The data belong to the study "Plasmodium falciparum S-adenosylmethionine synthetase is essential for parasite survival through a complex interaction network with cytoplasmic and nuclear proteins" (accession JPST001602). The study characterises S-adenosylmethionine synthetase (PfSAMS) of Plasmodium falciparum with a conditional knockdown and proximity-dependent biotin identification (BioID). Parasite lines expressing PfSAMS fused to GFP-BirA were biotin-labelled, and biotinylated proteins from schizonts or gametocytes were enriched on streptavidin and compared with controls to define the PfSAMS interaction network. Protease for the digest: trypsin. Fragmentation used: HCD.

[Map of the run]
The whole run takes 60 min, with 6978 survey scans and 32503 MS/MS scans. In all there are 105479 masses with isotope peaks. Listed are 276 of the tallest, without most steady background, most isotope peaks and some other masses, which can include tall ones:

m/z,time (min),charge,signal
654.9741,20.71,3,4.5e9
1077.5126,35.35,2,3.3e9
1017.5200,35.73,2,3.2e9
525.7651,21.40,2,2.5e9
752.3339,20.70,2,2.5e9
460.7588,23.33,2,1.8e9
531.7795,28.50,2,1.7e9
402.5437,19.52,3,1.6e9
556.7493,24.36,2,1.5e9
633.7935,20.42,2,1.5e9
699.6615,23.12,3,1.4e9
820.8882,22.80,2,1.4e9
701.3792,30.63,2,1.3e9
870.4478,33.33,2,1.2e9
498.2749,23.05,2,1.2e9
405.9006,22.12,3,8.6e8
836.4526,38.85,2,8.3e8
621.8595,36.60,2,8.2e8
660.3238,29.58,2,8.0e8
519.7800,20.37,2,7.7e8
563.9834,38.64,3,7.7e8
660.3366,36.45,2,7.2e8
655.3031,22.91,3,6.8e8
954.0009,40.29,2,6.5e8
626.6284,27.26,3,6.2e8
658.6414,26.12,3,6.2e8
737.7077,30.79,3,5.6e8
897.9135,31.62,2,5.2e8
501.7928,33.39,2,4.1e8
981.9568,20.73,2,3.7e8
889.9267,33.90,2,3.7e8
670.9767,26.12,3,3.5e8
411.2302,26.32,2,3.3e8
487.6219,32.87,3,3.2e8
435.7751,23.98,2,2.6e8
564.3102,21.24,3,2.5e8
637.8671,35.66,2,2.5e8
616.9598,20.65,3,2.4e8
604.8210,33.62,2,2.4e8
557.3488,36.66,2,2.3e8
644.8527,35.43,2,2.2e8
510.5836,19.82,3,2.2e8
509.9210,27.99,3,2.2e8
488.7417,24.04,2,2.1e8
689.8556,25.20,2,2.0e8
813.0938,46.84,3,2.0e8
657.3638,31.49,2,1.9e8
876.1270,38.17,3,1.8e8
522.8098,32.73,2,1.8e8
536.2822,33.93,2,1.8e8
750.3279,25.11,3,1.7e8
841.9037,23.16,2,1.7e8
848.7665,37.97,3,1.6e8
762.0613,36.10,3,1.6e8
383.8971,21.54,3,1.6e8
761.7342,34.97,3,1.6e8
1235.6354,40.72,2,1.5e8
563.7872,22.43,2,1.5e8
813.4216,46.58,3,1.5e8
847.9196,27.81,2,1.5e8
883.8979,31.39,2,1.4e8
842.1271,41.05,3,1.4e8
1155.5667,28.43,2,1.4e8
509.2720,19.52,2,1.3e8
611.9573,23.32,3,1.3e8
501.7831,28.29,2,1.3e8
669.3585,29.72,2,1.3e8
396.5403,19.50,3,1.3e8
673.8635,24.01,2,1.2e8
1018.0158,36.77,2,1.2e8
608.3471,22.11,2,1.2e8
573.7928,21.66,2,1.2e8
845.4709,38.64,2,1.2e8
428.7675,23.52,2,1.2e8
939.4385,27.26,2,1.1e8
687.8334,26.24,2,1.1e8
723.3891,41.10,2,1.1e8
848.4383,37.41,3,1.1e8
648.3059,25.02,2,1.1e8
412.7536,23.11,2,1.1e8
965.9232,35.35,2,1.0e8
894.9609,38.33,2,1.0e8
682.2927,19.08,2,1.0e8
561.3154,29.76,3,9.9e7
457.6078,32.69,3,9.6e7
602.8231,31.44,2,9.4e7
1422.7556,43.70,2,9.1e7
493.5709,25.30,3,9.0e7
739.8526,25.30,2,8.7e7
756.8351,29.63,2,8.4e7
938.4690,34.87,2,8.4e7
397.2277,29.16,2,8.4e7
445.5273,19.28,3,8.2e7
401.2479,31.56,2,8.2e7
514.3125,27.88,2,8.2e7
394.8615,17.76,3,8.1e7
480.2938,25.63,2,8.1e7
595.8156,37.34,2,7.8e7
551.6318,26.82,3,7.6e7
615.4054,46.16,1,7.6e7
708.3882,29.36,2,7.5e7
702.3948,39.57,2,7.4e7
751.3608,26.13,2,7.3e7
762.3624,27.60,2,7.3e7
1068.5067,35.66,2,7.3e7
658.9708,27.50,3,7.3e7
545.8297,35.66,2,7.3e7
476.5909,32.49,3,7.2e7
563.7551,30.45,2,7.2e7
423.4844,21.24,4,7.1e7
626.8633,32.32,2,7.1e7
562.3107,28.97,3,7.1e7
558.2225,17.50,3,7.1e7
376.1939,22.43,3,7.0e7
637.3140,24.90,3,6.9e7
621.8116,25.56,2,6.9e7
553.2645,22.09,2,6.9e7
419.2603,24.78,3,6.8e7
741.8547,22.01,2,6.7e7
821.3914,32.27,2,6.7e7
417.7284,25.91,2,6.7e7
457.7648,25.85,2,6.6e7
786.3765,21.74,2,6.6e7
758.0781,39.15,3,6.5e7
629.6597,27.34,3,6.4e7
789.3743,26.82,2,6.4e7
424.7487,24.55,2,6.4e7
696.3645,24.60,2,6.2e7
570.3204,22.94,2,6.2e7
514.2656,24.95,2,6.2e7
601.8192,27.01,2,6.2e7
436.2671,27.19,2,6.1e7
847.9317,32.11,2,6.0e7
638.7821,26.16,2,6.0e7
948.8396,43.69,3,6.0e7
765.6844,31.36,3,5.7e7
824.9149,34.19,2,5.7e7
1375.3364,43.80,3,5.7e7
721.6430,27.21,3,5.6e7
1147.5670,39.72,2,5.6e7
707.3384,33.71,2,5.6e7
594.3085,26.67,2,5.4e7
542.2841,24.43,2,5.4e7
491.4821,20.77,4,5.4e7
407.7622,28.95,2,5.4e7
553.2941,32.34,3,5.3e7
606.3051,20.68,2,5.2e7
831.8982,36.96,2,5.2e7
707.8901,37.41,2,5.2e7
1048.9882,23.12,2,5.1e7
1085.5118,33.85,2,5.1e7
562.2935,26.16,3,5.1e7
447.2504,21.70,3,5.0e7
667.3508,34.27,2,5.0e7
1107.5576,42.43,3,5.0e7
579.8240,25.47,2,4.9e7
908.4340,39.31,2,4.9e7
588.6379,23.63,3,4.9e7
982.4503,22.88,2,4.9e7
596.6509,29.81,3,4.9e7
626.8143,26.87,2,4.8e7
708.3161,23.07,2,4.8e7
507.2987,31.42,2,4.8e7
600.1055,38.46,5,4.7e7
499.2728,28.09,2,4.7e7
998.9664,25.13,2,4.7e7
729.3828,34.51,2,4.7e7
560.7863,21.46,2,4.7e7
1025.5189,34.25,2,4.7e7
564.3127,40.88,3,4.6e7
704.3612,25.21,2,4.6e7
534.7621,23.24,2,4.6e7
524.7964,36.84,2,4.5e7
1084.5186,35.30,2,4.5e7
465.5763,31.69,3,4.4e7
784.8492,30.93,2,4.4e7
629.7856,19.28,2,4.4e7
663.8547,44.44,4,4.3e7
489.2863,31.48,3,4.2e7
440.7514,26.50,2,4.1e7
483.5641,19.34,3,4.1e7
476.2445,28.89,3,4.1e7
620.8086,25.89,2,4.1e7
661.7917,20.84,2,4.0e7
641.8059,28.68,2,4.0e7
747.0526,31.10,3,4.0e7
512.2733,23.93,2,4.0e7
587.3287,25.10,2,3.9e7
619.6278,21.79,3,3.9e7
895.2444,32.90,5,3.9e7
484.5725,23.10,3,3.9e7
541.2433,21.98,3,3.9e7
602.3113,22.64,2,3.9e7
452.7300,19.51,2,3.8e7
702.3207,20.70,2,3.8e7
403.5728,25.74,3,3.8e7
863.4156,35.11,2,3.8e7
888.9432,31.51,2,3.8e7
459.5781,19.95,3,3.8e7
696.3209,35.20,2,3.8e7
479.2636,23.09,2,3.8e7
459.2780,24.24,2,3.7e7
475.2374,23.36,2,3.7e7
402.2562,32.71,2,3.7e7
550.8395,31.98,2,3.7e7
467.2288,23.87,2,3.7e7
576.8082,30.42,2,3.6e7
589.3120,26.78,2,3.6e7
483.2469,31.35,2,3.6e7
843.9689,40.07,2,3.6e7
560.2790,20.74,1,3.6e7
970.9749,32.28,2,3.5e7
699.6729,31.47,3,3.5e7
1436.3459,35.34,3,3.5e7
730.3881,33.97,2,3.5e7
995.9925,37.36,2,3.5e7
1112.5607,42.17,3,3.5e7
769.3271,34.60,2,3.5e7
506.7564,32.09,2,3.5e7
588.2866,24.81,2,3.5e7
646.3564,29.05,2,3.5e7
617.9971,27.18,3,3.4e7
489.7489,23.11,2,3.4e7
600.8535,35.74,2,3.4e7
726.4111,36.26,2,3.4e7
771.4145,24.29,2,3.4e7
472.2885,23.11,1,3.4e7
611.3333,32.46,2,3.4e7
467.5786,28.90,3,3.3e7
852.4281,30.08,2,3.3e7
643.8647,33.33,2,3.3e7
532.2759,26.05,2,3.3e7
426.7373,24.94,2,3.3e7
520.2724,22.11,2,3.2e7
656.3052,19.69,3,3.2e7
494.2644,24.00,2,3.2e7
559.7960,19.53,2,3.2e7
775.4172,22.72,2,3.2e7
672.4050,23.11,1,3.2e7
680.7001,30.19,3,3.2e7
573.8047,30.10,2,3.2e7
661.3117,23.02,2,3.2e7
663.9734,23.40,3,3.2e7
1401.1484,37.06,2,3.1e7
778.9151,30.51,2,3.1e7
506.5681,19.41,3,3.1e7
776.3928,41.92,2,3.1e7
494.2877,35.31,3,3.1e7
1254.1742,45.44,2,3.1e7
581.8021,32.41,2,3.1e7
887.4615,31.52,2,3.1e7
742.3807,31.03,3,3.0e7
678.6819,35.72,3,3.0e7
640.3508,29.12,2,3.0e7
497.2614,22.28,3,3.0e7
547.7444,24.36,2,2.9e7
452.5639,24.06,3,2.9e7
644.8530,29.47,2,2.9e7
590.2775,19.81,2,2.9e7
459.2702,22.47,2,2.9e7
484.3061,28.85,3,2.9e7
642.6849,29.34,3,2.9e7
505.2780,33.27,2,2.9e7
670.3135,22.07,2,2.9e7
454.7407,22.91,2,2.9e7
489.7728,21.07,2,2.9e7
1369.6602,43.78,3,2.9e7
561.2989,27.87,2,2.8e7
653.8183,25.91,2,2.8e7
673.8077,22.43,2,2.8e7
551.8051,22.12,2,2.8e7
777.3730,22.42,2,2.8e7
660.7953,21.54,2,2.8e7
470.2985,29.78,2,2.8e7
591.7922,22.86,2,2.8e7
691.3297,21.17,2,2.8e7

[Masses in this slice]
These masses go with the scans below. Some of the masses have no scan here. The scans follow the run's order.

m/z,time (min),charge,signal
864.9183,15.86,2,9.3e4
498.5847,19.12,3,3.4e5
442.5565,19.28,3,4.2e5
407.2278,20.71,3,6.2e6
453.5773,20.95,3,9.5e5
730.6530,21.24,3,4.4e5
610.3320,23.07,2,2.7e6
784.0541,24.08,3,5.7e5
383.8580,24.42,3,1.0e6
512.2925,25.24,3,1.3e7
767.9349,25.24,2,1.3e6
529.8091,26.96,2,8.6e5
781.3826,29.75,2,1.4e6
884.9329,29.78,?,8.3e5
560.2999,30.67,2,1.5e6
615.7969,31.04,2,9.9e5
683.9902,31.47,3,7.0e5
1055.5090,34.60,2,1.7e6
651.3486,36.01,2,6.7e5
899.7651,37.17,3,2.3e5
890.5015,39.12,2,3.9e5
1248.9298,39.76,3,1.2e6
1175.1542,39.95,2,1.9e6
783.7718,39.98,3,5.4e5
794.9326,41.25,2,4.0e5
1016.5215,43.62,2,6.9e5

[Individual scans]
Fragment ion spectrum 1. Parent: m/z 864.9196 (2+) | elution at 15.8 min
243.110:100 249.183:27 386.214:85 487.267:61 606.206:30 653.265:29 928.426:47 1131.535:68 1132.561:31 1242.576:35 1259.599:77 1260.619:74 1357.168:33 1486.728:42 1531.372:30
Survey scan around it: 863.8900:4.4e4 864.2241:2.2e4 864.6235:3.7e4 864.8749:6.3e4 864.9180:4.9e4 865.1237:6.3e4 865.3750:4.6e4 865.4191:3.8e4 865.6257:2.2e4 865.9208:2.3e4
Possible peptides:
#1 NQNIQSNEQSVTPNR, 90%
Peak identities:
243.110	b2
386.214	y3
487.267	y4
928.426	b8
1131.535	y10
1242.576	b11
1259.599	y11
1486.728	y13

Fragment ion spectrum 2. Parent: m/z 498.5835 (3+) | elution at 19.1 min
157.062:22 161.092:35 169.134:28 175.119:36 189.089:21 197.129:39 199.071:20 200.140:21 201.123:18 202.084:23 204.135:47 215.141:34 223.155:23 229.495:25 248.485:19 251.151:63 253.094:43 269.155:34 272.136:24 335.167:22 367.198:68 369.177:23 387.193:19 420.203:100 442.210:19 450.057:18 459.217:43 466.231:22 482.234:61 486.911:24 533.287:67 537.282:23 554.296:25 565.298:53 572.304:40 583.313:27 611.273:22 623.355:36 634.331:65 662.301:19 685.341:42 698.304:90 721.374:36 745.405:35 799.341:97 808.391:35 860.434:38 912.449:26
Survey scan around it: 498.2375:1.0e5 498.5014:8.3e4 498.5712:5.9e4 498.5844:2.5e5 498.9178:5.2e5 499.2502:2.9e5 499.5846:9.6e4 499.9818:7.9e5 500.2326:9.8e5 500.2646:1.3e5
Possible peptides:
#1 KENSINSSTLMNR, 99%
Peak identities:
175.119	y1
272.136	y2-NH3
335.167	b6-NH3++
387.193	b7++
420.203	y3
459.217	b4
533.287	y4
554.296	b5-H2O
572.304	b5
634.331	y5
721.374	y6
808.391	y7

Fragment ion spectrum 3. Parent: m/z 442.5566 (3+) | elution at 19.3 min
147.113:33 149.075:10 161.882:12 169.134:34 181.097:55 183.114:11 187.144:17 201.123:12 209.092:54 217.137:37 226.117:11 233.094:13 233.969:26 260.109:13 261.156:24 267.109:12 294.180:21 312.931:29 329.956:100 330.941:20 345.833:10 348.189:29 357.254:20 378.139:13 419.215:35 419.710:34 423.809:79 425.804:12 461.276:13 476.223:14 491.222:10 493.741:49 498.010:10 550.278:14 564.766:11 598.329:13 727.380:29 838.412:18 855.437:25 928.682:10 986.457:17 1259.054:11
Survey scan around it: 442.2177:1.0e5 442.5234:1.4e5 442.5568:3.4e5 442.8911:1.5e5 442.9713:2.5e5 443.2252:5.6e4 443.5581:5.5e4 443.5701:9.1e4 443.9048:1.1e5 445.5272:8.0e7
Possible peptides:
#1 EPLMQEHLSNK, 99%
Peak identities:
147.113	y1
209.092	b2-H2O
261.156	y2
348.189	y3
419.215	y7-H2O++
419.710	y7-NH3++
461.276	y4
493.741	y8++
550.278	y9++
598.329	y5
727.380	y6
838.412	y7-NH3
855.437	y7
986.457	y8

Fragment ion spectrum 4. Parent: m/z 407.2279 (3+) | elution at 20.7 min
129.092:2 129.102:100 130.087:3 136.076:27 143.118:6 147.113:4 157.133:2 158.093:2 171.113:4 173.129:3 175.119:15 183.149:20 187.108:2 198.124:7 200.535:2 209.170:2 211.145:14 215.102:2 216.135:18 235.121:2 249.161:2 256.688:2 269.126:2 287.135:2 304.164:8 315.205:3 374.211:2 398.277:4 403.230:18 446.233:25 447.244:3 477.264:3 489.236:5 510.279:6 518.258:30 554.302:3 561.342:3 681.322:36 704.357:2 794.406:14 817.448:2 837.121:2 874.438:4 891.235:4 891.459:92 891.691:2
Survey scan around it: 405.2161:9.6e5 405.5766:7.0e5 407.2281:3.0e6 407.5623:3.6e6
Possible peptides:
#1 ISKPLYDVER, 99%
Peak identities:
136.076	imm Y
158.093	y1-NH3
173.129	a2
175.119	y1
183.149	internal-PL-CO
187.108	internal-DV-CO
198.124	internal-SK-H2O
211.145	internal-PL
215.102	internal-DV
216.135	internal-SK
287.135	y2-NH3
304.164	y2
374.211	internal-PLY
403.230	y3
446.233	y7++
489.236	internal-PLYD
510.279	y8++
518.258	y4
681.322	y5
794.406	y6
817.448	b7
874.438	y7-NH3
891.459	y7

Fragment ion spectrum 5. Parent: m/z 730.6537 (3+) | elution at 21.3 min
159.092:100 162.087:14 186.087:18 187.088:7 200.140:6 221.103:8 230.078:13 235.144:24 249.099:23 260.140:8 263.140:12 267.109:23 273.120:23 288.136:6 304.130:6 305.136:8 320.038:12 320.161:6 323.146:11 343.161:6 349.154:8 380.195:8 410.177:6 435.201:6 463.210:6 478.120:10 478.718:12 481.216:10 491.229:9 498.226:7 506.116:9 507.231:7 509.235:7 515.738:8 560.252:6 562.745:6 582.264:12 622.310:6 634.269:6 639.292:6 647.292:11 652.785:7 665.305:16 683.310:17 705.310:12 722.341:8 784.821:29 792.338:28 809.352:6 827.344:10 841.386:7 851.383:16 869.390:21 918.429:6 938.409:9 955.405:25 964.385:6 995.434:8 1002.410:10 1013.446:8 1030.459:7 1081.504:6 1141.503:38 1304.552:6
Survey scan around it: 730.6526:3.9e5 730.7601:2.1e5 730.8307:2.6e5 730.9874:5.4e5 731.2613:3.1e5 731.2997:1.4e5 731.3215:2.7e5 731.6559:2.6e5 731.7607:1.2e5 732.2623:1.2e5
Possible peptides:
#1 EHLEIPQSEYHC[Carbamidomethyl]QC[Carbamidomethyl]TMK, 90%
Peak identities:
249.099	b2-H2O
267.109	b2
380.195	b3
491.229	b4-H2O
509.235	b4
622.310	b5
784.821	y12++
964.385	y7

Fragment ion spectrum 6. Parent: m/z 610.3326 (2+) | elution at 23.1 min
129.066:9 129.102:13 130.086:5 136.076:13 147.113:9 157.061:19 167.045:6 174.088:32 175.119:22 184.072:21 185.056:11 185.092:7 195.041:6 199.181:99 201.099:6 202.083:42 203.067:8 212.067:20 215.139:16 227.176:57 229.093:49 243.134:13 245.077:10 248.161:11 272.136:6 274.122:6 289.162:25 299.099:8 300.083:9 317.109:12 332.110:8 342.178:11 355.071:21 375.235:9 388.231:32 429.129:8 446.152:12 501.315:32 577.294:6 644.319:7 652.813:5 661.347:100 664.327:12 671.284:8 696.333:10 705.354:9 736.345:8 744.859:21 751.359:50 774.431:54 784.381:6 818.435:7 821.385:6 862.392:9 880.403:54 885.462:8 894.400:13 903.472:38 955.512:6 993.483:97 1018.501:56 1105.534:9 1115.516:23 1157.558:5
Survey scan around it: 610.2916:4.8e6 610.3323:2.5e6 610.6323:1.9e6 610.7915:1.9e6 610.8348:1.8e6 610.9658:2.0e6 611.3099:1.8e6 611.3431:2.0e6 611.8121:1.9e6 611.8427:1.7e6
Possible peptides:
#1 LIIESSSDTVR, 99%
Peak identities:
175.119	y1
199.181	a2
227.176	b2
375.235	y3
577.294	y5
664.327	y6
751.359	y7
862.392	y8-H2O
880.403	y8
993.483	y9
Probably co-isolated: NNIPSFSDHINTNQTK (3+, m/z 610.63): y1 147.113, b2 229.093, y2 248.161, b3 342.178, y6 705.354, y7 818.435, y10 1157.558

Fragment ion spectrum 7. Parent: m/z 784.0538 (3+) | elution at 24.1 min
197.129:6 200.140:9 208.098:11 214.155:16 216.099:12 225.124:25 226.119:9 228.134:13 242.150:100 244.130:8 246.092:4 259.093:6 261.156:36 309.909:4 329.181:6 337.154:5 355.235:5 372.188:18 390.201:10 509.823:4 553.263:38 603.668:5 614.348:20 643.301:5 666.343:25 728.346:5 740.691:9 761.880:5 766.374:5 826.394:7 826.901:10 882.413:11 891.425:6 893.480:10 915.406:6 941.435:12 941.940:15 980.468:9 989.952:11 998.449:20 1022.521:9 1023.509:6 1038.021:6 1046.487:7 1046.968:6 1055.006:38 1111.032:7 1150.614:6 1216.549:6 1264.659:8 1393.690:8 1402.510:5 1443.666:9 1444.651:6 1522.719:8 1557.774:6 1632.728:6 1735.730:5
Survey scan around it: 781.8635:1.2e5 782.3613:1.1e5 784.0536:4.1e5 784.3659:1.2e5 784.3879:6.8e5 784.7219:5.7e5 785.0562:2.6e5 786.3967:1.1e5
Possible peptides:
#1 IQINTEEEENKENIIYENK, 99%
Peak identities:
200.140	internal-IN-CO
214.155	a2
216.099	internal-NT
225.124	b2-NH3
228.134	internal-IN
242.150	b2
244.130	y2-NH3
259.093	internal-EE
261.156	y2
329.181	internal-INT
355.235	b3
372.188	y3-H2O
390.201	y3
553.263	y4
666.343	y5
761.880	y12++
826.394	y13++
826.901	y13++ 13C
882.413	y14-NH3++
893.480	y7
941.435	y15++
941.940	y15++ 13C
989.952	y16-NH3++
998.449	y16++
1022.521	y8
1046.487	y17-NH3++
1055.006	y17++
1150.614	y9
1264.659	y10
1393.690	y11
1522.719	y12

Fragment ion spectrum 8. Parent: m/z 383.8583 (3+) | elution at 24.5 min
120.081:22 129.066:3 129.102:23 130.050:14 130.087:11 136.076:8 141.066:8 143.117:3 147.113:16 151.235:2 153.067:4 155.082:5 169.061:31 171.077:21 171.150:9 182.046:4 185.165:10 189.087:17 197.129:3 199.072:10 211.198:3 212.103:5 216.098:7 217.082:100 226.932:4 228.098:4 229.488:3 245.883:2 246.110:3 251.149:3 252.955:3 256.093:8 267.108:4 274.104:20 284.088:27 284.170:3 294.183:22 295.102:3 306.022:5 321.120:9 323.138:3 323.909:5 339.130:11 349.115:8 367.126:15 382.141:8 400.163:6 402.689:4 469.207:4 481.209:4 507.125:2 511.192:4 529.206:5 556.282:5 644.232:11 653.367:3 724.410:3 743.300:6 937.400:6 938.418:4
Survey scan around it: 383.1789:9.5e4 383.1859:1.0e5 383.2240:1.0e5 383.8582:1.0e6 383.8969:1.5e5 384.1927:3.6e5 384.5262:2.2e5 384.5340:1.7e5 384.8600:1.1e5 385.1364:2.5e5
Possible peptides: unassigned

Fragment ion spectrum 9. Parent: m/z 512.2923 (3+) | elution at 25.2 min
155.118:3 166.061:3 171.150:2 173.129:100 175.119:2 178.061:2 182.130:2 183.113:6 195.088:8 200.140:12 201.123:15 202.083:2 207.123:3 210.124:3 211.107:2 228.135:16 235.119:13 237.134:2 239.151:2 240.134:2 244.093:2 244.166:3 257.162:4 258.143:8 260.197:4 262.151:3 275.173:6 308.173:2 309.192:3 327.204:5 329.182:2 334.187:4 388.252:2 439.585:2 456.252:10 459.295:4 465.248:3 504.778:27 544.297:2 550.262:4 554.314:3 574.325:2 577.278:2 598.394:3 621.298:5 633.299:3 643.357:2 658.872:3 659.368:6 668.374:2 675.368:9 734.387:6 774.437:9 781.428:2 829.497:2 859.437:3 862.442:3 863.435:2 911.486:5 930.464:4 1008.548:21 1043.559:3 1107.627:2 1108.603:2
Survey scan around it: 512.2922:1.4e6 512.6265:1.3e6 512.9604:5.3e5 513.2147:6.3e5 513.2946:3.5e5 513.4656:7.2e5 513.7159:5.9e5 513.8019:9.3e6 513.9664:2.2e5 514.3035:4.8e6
Possible peptides:
#1 TVQVVPHVTDAIQK, 99%
Peak identities:
173.129	a2
183.113	b2-H2O
200.140	internal-VQ-CO
201.123	b2
207.123	internal-PH-CO
228.135	internal-VQ
235.119	internal-PH
237.134	internal-HV
257.162	y2-H2O
258.143	y2-NH3
275.173	y2
327.204	internal-VQV
329.182	b3
334.187	internal-VPH
388.252	y3
456.252	y8++
459.295	y4
504.778	y9++
550.262	internal-PHVTD
554.314	y10++
574.325	y5
621.298	internal-PHVTDA
658.872	y12-H2O++
659.368	y12-NH3++
675.368	y6
774.437	y7
911.486	y8
1008.548	y9
1107.627	y10

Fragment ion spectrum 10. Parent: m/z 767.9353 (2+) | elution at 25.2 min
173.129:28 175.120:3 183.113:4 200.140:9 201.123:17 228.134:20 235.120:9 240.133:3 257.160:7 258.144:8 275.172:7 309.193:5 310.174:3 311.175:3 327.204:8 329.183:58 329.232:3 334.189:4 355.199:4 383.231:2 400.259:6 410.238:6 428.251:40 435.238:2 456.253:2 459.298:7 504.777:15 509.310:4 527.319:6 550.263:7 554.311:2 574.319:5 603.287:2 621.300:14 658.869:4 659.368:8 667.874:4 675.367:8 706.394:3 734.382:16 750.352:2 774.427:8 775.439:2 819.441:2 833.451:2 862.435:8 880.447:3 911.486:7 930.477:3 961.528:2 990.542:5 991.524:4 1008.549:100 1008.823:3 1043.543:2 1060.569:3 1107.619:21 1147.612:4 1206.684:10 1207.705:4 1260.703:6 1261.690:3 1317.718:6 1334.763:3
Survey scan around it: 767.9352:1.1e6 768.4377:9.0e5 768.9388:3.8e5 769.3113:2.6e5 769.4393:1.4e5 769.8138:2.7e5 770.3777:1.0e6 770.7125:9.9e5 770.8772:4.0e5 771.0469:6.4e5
Same neutral mass as scan 9, in a different charge state and at about the same time. The peaks in common include scan 9's y6, y7, y8, y8++, y9, y9++, y10 and y10++.
Possible peptides:
#1 TVQVVPHVTDAIQK, 99%
Peak identities:
173.129	a2
183.113	b2-H2O
200.140	internal-VQ-CO
201.123	b2
228.134	internal-VQ
235.120	internal-PH
257.160	y2-H2O
258.144	y2-NH3
275.172	y2
311.175	b3-H2O
327.204	internal-VQV
329.183	b3
334.189	internal-VPH
400.259	a4
410.238	b4-H2O
428.251	b4
435.238	internal-PHVT
456.253	y8++
459.298	y4
504.777	y9++
509.310	b5-H2O
527.319	b5
550.263	internal-PHVTD
554.311	y10++
574.319	y5
621.300	internal-PHVTDA
658.869	y12-H2O++
659.368	y12-NH3++
667.874	y12++
675.367	y6
774.427	y7
911.486	y8
990.542	y9-H2O
991.524	y9-NH3
1008.549	y9
1107.619	y10
1147.612	b11
1206.684	y11
1260.703	b12
1317.718	y12-NH3

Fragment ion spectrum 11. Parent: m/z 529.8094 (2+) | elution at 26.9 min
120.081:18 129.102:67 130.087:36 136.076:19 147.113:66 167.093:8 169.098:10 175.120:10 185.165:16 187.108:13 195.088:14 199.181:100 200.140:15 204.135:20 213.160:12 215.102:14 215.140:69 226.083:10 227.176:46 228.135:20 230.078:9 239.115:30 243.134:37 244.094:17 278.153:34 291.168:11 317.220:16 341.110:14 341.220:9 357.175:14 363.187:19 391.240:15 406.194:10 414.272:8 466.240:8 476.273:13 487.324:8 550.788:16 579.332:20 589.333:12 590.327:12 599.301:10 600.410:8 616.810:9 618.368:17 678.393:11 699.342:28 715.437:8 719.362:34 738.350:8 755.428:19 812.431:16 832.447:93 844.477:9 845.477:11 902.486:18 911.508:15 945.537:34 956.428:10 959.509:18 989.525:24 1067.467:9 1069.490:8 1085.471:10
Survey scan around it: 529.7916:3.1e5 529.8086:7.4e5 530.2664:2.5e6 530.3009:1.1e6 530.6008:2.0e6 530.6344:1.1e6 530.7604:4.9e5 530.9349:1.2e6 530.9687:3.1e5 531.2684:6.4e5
Possible peptides:
#1 ILLNEISEK, 99%
Peak identities:
129.102	y1-H2O
130.087	y1-NH3
147.113	y1
199.181	a2
227.176	b2
341.220	internal-LLN
363.187	y3
476.273	y4
719.362	y6
832.447	y7
945.537	y8
Probably co-isolated: IENDQSFHNILMK (3+, m/z 530.27): b2 243.134, y2 278.153, b3 357.175, y3 391.240, y5 618.368, y6 755.428, y8 989.525, b9 1085.471

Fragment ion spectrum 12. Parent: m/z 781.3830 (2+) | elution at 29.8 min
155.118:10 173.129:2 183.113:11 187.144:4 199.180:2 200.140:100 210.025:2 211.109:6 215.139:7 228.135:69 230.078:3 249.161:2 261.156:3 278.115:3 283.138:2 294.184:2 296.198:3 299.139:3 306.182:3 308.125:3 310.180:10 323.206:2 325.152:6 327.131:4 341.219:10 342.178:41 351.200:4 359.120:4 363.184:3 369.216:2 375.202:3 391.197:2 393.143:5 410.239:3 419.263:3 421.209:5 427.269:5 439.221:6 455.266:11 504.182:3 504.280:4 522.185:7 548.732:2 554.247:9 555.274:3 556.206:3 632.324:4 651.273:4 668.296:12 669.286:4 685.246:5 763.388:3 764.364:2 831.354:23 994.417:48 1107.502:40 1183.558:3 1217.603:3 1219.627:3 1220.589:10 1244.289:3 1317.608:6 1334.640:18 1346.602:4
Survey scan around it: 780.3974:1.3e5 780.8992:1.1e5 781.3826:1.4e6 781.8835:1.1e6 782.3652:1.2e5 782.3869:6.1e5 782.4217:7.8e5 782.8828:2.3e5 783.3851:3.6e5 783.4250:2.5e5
Possible peptides:
#1 NINIIYYNDEYK, 99%
Peak identities:
200.140	a2
211.109	b2-NH3
228.135	b2
230.078	internal-ND
278.115	internal-YN
310.180	y2
325.152	b3-NH3
341.219	internal-INI
342.178	b3
359.120	internal-NDE
393.143	internal-YND
421.209	y3-H2O
427.269	a4
439.221	y3
455.266	b4
504.280	internal-NIIY
522.185	internal-YNDE
554.247	y4
556.206	internal-YYND
668.296	y5
831.354	y6
994.417	y7
1107.502	y8
1220.589	y9
1317.608	y10-NH3
1334.640	y10

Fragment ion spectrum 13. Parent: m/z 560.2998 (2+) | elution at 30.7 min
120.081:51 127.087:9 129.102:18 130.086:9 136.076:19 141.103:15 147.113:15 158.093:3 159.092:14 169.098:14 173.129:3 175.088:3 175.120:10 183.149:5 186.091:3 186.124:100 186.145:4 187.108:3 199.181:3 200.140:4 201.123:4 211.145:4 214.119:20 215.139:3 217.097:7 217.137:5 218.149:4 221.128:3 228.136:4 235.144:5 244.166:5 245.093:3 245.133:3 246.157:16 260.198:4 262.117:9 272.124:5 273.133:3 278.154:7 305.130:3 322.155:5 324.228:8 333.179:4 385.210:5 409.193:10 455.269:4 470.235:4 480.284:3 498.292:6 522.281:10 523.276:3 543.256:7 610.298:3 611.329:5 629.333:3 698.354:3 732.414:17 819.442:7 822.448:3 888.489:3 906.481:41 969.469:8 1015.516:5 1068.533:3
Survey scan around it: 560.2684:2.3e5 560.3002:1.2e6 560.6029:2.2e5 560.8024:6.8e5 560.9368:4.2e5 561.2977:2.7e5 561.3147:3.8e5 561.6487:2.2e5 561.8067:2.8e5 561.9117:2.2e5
Possible peptides:
#1 NVSSPILMMK, 99%
Peak identities:
129.102	y1-H2O
130.086	y1-NH3
147.113	y1
186.124	a2
214.119	b2
272.124	internal-SSP
278.154	y2
324.228	internal-PIL
385.210	internal-SSPI
409.193	y3
455.269	internal-PILM
522.281	y4
732.414	y6
819.442	y7
906.481	y8

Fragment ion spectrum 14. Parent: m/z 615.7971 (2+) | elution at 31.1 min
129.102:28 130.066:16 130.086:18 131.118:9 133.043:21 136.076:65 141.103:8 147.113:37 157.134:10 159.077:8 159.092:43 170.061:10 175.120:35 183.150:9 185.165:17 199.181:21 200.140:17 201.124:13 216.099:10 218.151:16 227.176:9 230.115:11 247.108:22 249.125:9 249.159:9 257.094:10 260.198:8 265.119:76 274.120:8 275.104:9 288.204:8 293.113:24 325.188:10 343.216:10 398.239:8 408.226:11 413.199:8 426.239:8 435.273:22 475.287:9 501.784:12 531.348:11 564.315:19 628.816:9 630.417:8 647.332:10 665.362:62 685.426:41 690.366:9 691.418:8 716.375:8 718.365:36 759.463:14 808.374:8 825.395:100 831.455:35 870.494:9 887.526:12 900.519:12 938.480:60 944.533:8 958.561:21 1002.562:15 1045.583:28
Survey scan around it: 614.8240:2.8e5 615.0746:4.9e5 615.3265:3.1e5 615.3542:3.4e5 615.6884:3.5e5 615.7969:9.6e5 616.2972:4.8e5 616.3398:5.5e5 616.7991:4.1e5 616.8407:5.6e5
Possible peptides:
#1 EYLC[Carbamidomethyl]TEFLR, 99%
Peak identities:
133.043	imm C(cam)
136.076	imm Y
175.120	y1
265.119	a2
275.104	b2-H2O
288.204	y2
293.113	b2
413.199	y6++
435.273	y3
564.315	y4
665.362	y5
808.374	y6-NH3
825.395	y6
938.480	y7

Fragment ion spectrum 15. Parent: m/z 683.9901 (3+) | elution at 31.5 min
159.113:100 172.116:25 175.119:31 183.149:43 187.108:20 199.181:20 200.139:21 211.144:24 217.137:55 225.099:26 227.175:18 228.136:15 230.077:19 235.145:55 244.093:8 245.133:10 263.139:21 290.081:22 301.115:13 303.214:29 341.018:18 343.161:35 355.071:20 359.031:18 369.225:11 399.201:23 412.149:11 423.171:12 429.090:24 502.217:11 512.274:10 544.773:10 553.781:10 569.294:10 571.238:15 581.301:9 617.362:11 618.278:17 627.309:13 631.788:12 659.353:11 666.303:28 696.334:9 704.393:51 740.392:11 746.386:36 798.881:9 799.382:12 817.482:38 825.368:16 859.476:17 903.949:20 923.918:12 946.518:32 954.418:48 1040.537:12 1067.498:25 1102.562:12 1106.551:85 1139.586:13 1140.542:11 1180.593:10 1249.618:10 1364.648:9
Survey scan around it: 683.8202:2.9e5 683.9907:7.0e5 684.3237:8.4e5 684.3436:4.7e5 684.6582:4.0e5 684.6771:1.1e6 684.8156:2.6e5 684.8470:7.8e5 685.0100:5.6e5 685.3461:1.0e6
Possible peptides:
#1 SVQGDQADFNELSFLHDK, 99%
Peak identities:
159.113	a2
187.108	b2
399.201	y3
512.274	y4
659.353	y5
746.386	y6
859.476	y7
923.918	y16-NH3++
1102.562	y9
1249.618	y10
1364.648	y11
Probably co-isolated: YVC[Carbamidomethyl]EISSLIER (2+, m/z 684.85): y1 175.119, b2 263.139, b3 423.171, y5 617.362, y6 704.393, y7 817.482, y8 946.518, y9 1106.551

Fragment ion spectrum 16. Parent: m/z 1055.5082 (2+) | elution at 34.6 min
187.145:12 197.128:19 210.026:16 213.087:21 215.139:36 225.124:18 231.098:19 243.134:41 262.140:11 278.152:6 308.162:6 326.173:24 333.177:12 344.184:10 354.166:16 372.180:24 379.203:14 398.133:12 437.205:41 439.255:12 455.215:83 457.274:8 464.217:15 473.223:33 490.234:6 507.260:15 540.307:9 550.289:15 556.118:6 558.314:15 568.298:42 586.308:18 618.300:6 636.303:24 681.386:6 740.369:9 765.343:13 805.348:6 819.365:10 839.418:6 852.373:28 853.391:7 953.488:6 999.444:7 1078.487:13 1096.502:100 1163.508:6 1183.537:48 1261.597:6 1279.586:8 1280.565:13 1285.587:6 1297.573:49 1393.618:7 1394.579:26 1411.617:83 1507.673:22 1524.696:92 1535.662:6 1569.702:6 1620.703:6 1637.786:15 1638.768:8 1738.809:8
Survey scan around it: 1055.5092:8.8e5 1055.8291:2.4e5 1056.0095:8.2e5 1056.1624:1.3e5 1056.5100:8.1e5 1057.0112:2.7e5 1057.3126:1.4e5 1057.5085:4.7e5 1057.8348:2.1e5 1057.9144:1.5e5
Possible peptides:
#1 ELETILNNSPFSEEQTMK, 99%
Peak identities:
213.087	internal-ET-H2O
215.139	a2
225.124	b2-H2O
231.098	internal-ET
243.134	b2
278.152	y2
344.184	a3
354.166	b3-H2O
372.180	b3
379.203	y3
455.215	b4-H2O
473.223	b4
490.234	y4-NH3
507.260	y4
558.314	a5
568.298	b5-H2O
586.308	b5
618.300	y5-H2O
636.303	y5
681.386	b6-H2O
765.343	y6
852.373	y7
999.444	y8
1078.487	y9-H2O
1096.502	y9
1183.537	y10
1280.565	y11-NH3
1297.573	y11
1393.618	y12-H2O
1394.579	y12-NH3
1411.617	y12
1507.673	y13-NH3
1524.696	y13
1637.786	y14
1738.809	y15

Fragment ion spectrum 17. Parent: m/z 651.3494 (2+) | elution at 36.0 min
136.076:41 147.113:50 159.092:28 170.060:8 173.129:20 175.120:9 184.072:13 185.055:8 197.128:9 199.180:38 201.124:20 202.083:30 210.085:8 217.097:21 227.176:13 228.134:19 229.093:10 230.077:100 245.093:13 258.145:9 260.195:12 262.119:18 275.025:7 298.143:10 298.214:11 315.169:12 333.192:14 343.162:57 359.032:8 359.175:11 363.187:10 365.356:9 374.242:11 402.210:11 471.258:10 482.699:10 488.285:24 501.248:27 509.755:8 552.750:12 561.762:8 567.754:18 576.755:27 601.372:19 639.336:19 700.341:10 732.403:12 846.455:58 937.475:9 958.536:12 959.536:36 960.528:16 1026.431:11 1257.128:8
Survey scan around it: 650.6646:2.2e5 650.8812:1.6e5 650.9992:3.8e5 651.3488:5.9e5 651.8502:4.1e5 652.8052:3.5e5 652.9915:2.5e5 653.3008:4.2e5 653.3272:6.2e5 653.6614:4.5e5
Possible peptides:
#1 NDLINMINNIK, 99%
Peak identities:
147.113	y1
199.180	internal-LI-CO
202.083	a2
227.176	internal-LI
228.134	internal-IN
229.093	internal-NN
230.077	b2
260.195	y2
315.169	a3
343.162	b3
359.175	internal-INM
374.242	y3
471.258	y4-NH3
488.285	y4
601.372	y5
732.403	y6
846.455	y7
959.536	y8

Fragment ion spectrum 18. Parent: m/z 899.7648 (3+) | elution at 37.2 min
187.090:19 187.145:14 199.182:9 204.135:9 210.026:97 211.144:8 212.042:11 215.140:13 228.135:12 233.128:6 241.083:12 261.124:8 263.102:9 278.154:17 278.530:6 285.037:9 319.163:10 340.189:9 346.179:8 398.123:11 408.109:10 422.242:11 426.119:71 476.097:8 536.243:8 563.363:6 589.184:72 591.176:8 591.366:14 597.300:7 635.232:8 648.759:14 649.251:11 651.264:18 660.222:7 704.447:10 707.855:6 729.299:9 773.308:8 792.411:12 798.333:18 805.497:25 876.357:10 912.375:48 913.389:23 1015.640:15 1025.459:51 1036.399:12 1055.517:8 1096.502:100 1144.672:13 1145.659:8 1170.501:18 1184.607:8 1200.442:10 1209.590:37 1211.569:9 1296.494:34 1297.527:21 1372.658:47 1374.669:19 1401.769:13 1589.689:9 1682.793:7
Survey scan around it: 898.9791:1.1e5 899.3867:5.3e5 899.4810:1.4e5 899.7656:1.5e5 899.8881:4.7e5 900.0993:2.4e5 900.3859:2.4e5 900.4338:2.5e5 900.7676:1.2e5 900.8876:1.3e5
Possible peptides:
#1 LNLLHITPIEEQPYC[Carbamidomethyl]FC[Carbamidomethyl]SYN[Deamidated]GK, 95%
Peak identities:
204.135	y2
228.135	b2
319.163	y3
591.366	b5
648.759	y10++
704.447	b6
729.299	y6
805.497	b7
876.357	y7
1015.640	b9
1036.399	y8
1144.672	b10
1170.501	y19-NH3++
1296.494	y10
1401.769	b12

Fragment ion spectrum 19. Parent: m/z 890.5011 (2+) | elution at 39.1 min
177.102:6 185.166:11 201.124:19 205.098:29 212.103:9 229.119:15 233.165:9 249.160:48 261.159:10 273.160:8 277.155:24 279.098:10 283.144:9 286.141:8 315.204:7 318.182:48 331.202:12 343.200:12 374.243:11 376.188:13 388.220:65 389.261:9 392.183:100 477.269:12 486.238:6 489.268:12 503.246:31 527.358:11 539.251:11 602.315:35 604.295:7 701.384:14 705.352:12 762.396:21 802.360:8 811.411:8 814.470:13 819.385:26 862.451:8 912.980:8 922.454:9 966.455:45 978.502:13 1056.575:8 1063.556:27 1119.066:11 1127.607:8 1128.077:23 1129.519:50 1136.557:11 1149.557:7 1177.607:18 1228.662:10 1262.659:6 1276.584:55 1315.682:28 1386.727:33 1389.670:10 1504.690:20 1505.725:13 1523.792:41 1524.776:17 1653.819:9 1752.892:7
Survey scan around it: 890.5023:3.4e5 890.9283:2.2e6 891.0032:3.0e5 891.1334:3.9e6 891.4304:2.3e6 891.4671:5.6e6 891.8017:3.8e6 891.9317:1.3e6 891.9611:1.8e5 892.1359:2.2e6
Possible peptides:
#1 ASAIITQLYEYPIIGK, 60%
Peak identities:
212.103	b3-H2O
315.204	a4
343.200	b4
527.358	y5
Probably co-isolated: LYDIFYFNTDDNLK (2+, m/z 890.93): b2 277.155, y3 374.243, b3 392.183, y4 489.268, y5 604.295, y7 819.385, y8 966.455, y9 1129.519, y10 1276.584, y11 1389.670, y12 1504.690

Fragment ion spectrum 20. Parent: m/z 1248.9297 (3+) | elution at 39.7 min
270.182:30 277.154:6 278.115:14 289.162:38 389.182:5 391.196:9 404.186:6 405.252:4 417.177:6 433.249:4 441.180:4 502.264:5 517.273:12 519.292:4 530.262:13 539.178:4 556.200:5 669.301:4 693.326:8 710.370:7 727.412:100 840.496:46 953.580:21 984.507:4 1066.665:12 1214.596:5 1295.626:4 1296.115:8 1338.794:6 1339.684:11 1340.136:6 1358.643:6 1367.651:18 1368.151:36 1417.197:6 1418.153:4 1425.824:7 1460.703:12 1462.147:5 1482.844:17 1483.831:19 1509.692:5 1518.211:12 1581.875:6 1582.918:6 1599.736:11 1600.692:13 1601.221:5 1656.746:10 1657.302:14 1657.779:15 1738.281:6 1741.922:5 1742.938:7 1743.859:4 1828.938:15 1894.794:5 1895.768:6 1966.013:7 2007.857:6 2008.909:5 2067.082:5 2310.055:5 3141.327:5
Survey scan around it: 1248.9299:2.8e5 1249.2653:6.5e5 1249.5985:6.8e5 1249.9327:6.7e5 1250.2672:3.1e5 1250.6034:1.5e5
Possible peptides:
#1 GVLYNYDSVGSYC[Carbamidomethyl]EATHSC[Carbamidomethyl]VGSGSQLILPILDNR, 99%
Peak identities:
270.182	b3
277.154	internal-LY
278.115	internal-YN
289.162	y2
391.196	internal-LYN
404.186	y3
405.252	a4
433.249	b4
441.180	internal-YNY
517.273	y4
530.262	b5-NH3
693.326	b6-NH3
710.370	y6-NH3
727.412	y6
840.496	y7
953.580	y8
1066.665	y9
1295.626	y23++
1338.794	y12
1358.643	y25-H2O++
1367.651	y25++
1368.151	y25++ 13C
1417.197	y26++
1425.824	y13
1460.703	y27++
1482.844	y14
1509.692	b28++
1518.211	y28++
1581.875	y15
1599.736	y29++
1656.746	y30++
1738.281	y31++
1741.922	y16
1742.938	y16 13C
1828.938	y17
1966.013	y18
2067.082	y19

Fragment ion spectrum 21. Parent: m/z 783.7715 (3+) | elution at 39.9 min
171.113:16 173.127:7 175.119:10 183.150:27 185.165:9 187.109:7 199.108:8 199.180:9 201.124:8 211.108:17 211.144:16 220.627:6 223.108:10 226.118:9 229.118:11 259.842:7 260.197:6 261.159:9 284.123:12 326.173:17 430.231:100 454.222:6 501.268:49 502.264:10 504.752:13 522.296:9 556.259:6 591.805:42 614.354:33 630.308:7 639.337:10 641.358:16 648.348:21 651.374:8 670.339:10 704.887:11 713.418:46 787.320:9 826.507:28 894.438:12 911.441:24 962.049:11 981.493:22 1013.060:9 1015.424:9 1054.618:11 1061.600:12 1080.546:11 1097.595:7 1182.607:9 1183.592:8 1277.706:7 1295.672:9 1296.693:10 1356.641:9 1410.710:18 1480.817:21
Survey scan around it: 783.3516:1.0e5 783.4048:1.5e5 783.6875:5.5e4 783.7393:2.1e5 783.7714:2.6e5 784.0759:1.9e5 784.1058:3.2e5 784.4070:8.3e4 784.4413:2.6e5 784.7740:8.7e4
Possible peptides:
#1 [Acetyl]-SVPTLSNKPETVDLLVLAPGEK, 99%
Peak identities:
171.113	internal-PT-CO
199.108	internal-PT
201.124	a2
211.108	b2-H2O
226.118	internal-APG
229.118	b2
284.123	internal-PGE
326.173	b3
430.231	y4
501.268	y5
522.296	b5-H2O
614.354	y6
639.337	b12-H2O++
648.348	b12++
713.418	y7
826.507	y8
962.049	y18++
1054.618	y10
1295.672	b12
1410.710	b13
1480.817	y14

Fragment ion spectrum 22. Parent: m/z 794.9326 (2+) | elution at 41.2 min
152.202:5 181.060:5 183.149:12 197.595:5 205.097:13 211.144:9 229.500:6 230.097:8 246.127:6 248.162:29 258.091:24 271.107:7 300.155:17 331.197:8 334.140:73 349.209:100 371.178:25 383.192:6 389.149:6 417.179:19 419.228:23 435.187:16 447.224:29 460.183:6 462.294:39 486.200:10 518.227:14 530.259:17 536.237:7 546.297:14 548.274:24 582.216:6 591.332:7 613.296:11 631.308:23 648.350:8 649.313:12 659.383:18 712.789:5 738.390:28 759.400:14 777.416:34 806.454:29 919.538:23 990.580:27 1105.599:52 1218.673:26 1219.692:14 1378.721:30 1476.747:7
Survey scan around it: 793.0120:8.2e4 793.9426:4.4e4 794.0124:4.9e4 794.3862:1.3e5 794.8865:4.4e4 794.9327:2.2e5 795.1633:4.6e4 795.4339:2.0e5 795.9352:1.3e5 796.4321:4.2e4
Possible peptides:
#1 IPC[Carbamidomethyl]IDALFISNVAR, 99%
Peak identities:
183.149	a2
211.144	b2
300.155	internal-IDA
371.178	b3
389.149	internal-C[Carbamidomethyl]ID
447.224	internal-DALF
486.200	internal-PC[Carbamidomethyl]ID
546.297	y5
659.383	y6
738.390	y13++
806.454	y7
919.538	y8
990.580	y9
1105.599	y10
1218.673	y11
1378.721	y12

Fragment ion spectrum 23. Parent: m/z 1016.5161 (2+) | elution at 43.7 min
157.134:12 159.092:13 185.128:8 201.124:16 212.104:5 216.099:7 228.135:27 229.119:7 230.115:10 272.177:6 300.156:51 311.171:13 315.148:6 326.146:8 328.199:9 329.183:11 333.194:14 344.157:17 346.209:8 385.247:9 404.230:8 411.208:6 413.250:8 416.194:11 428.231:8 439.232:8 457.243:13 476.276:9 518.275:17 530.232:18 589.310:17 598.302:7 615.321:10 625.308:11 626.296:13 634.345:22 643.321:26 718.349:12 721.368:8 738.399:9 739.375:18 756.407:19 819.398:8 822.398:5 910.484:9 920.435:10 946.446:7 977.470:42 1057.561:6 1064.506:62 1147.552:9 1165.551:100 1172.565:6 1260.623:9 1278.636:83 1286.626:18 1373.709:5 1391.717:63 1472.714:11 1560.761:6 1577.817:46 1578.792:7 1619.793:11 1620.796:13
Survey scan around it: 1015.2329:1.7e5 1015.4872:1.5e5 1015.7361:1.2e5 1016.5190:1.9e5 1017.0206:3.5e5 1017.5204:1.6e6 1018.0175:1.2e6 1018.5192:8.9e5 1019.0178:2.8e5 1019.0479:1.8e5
Possible peptides:
#1 ALDIFSVNDFYIASTVEK, 99%
Peak identities:
157.134	a2
185.128	b2
300.156	b3
476.276	y4
634.345	y6
910.484	y8
1057.561	y9
1172.565	y10
1286.626	y11
1472.714	y13
1619.793	y14
1620.796	y14 13C

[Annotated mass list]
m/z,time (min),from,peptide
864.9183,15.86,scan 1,NQNIQSNEQSVTPNR
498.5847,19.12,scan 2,KENSINSSTLMNR
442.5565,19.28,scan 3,EPLMQEHLSNK
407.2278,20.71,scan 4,ISKPLYDVER
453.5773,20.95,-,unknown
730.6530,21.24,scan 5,EHLEIPQSEYHC[Carbamidomethyl]QC[Carbamidomethyl]TMK
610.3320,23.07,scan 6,LIIESSSDTVR
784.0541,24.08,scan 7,IQINTEEEENKENIIYENK
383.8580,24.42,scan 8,unknown
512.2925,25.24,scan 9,TVQVVPHVTDAIQK
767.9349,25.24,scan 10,TVQVVPHVTDAIQK
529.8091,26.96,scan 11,ILLNEISEK
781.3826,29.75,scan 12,NINIIYYNDEYK
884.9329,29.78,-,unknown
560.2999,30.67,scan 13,NVSSPILMMK
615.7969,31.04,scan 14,EYLC[Carbamidomethyl]TEFLR
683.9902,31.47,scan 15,SVQGDQADFNELSFLHDK
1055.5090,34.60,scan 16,ELETILNNSPFSEEQTMK
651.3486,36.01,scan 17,NDLINMINNIK
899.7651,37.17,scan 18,LNLLHITPIEEQPYC[Carbamidomethyl]FC[Carbamidomethyl]SYN[Deamidated]GK
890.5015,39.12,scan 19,ASAIITQLYEYPIIGK (uncertain)
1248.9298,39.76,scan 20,GVLYNYDSVGSYC[Carbamidomethyl]EATHSC[Carbamidomethyl]VGSGSQLILPILDNR
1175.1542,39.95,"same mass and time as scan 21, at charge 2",[Acetyl]-SVPTLSNKPETVDLLVLAPGEK
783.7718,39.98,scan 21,[Acetyl]-SVPTLSNKPETVDLLVLAPGEK
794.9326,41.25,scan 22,IPC[Carbamidomethyl]IDALFISNVAR
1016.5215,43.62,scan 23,ALDIFSVNDFYIASTVEK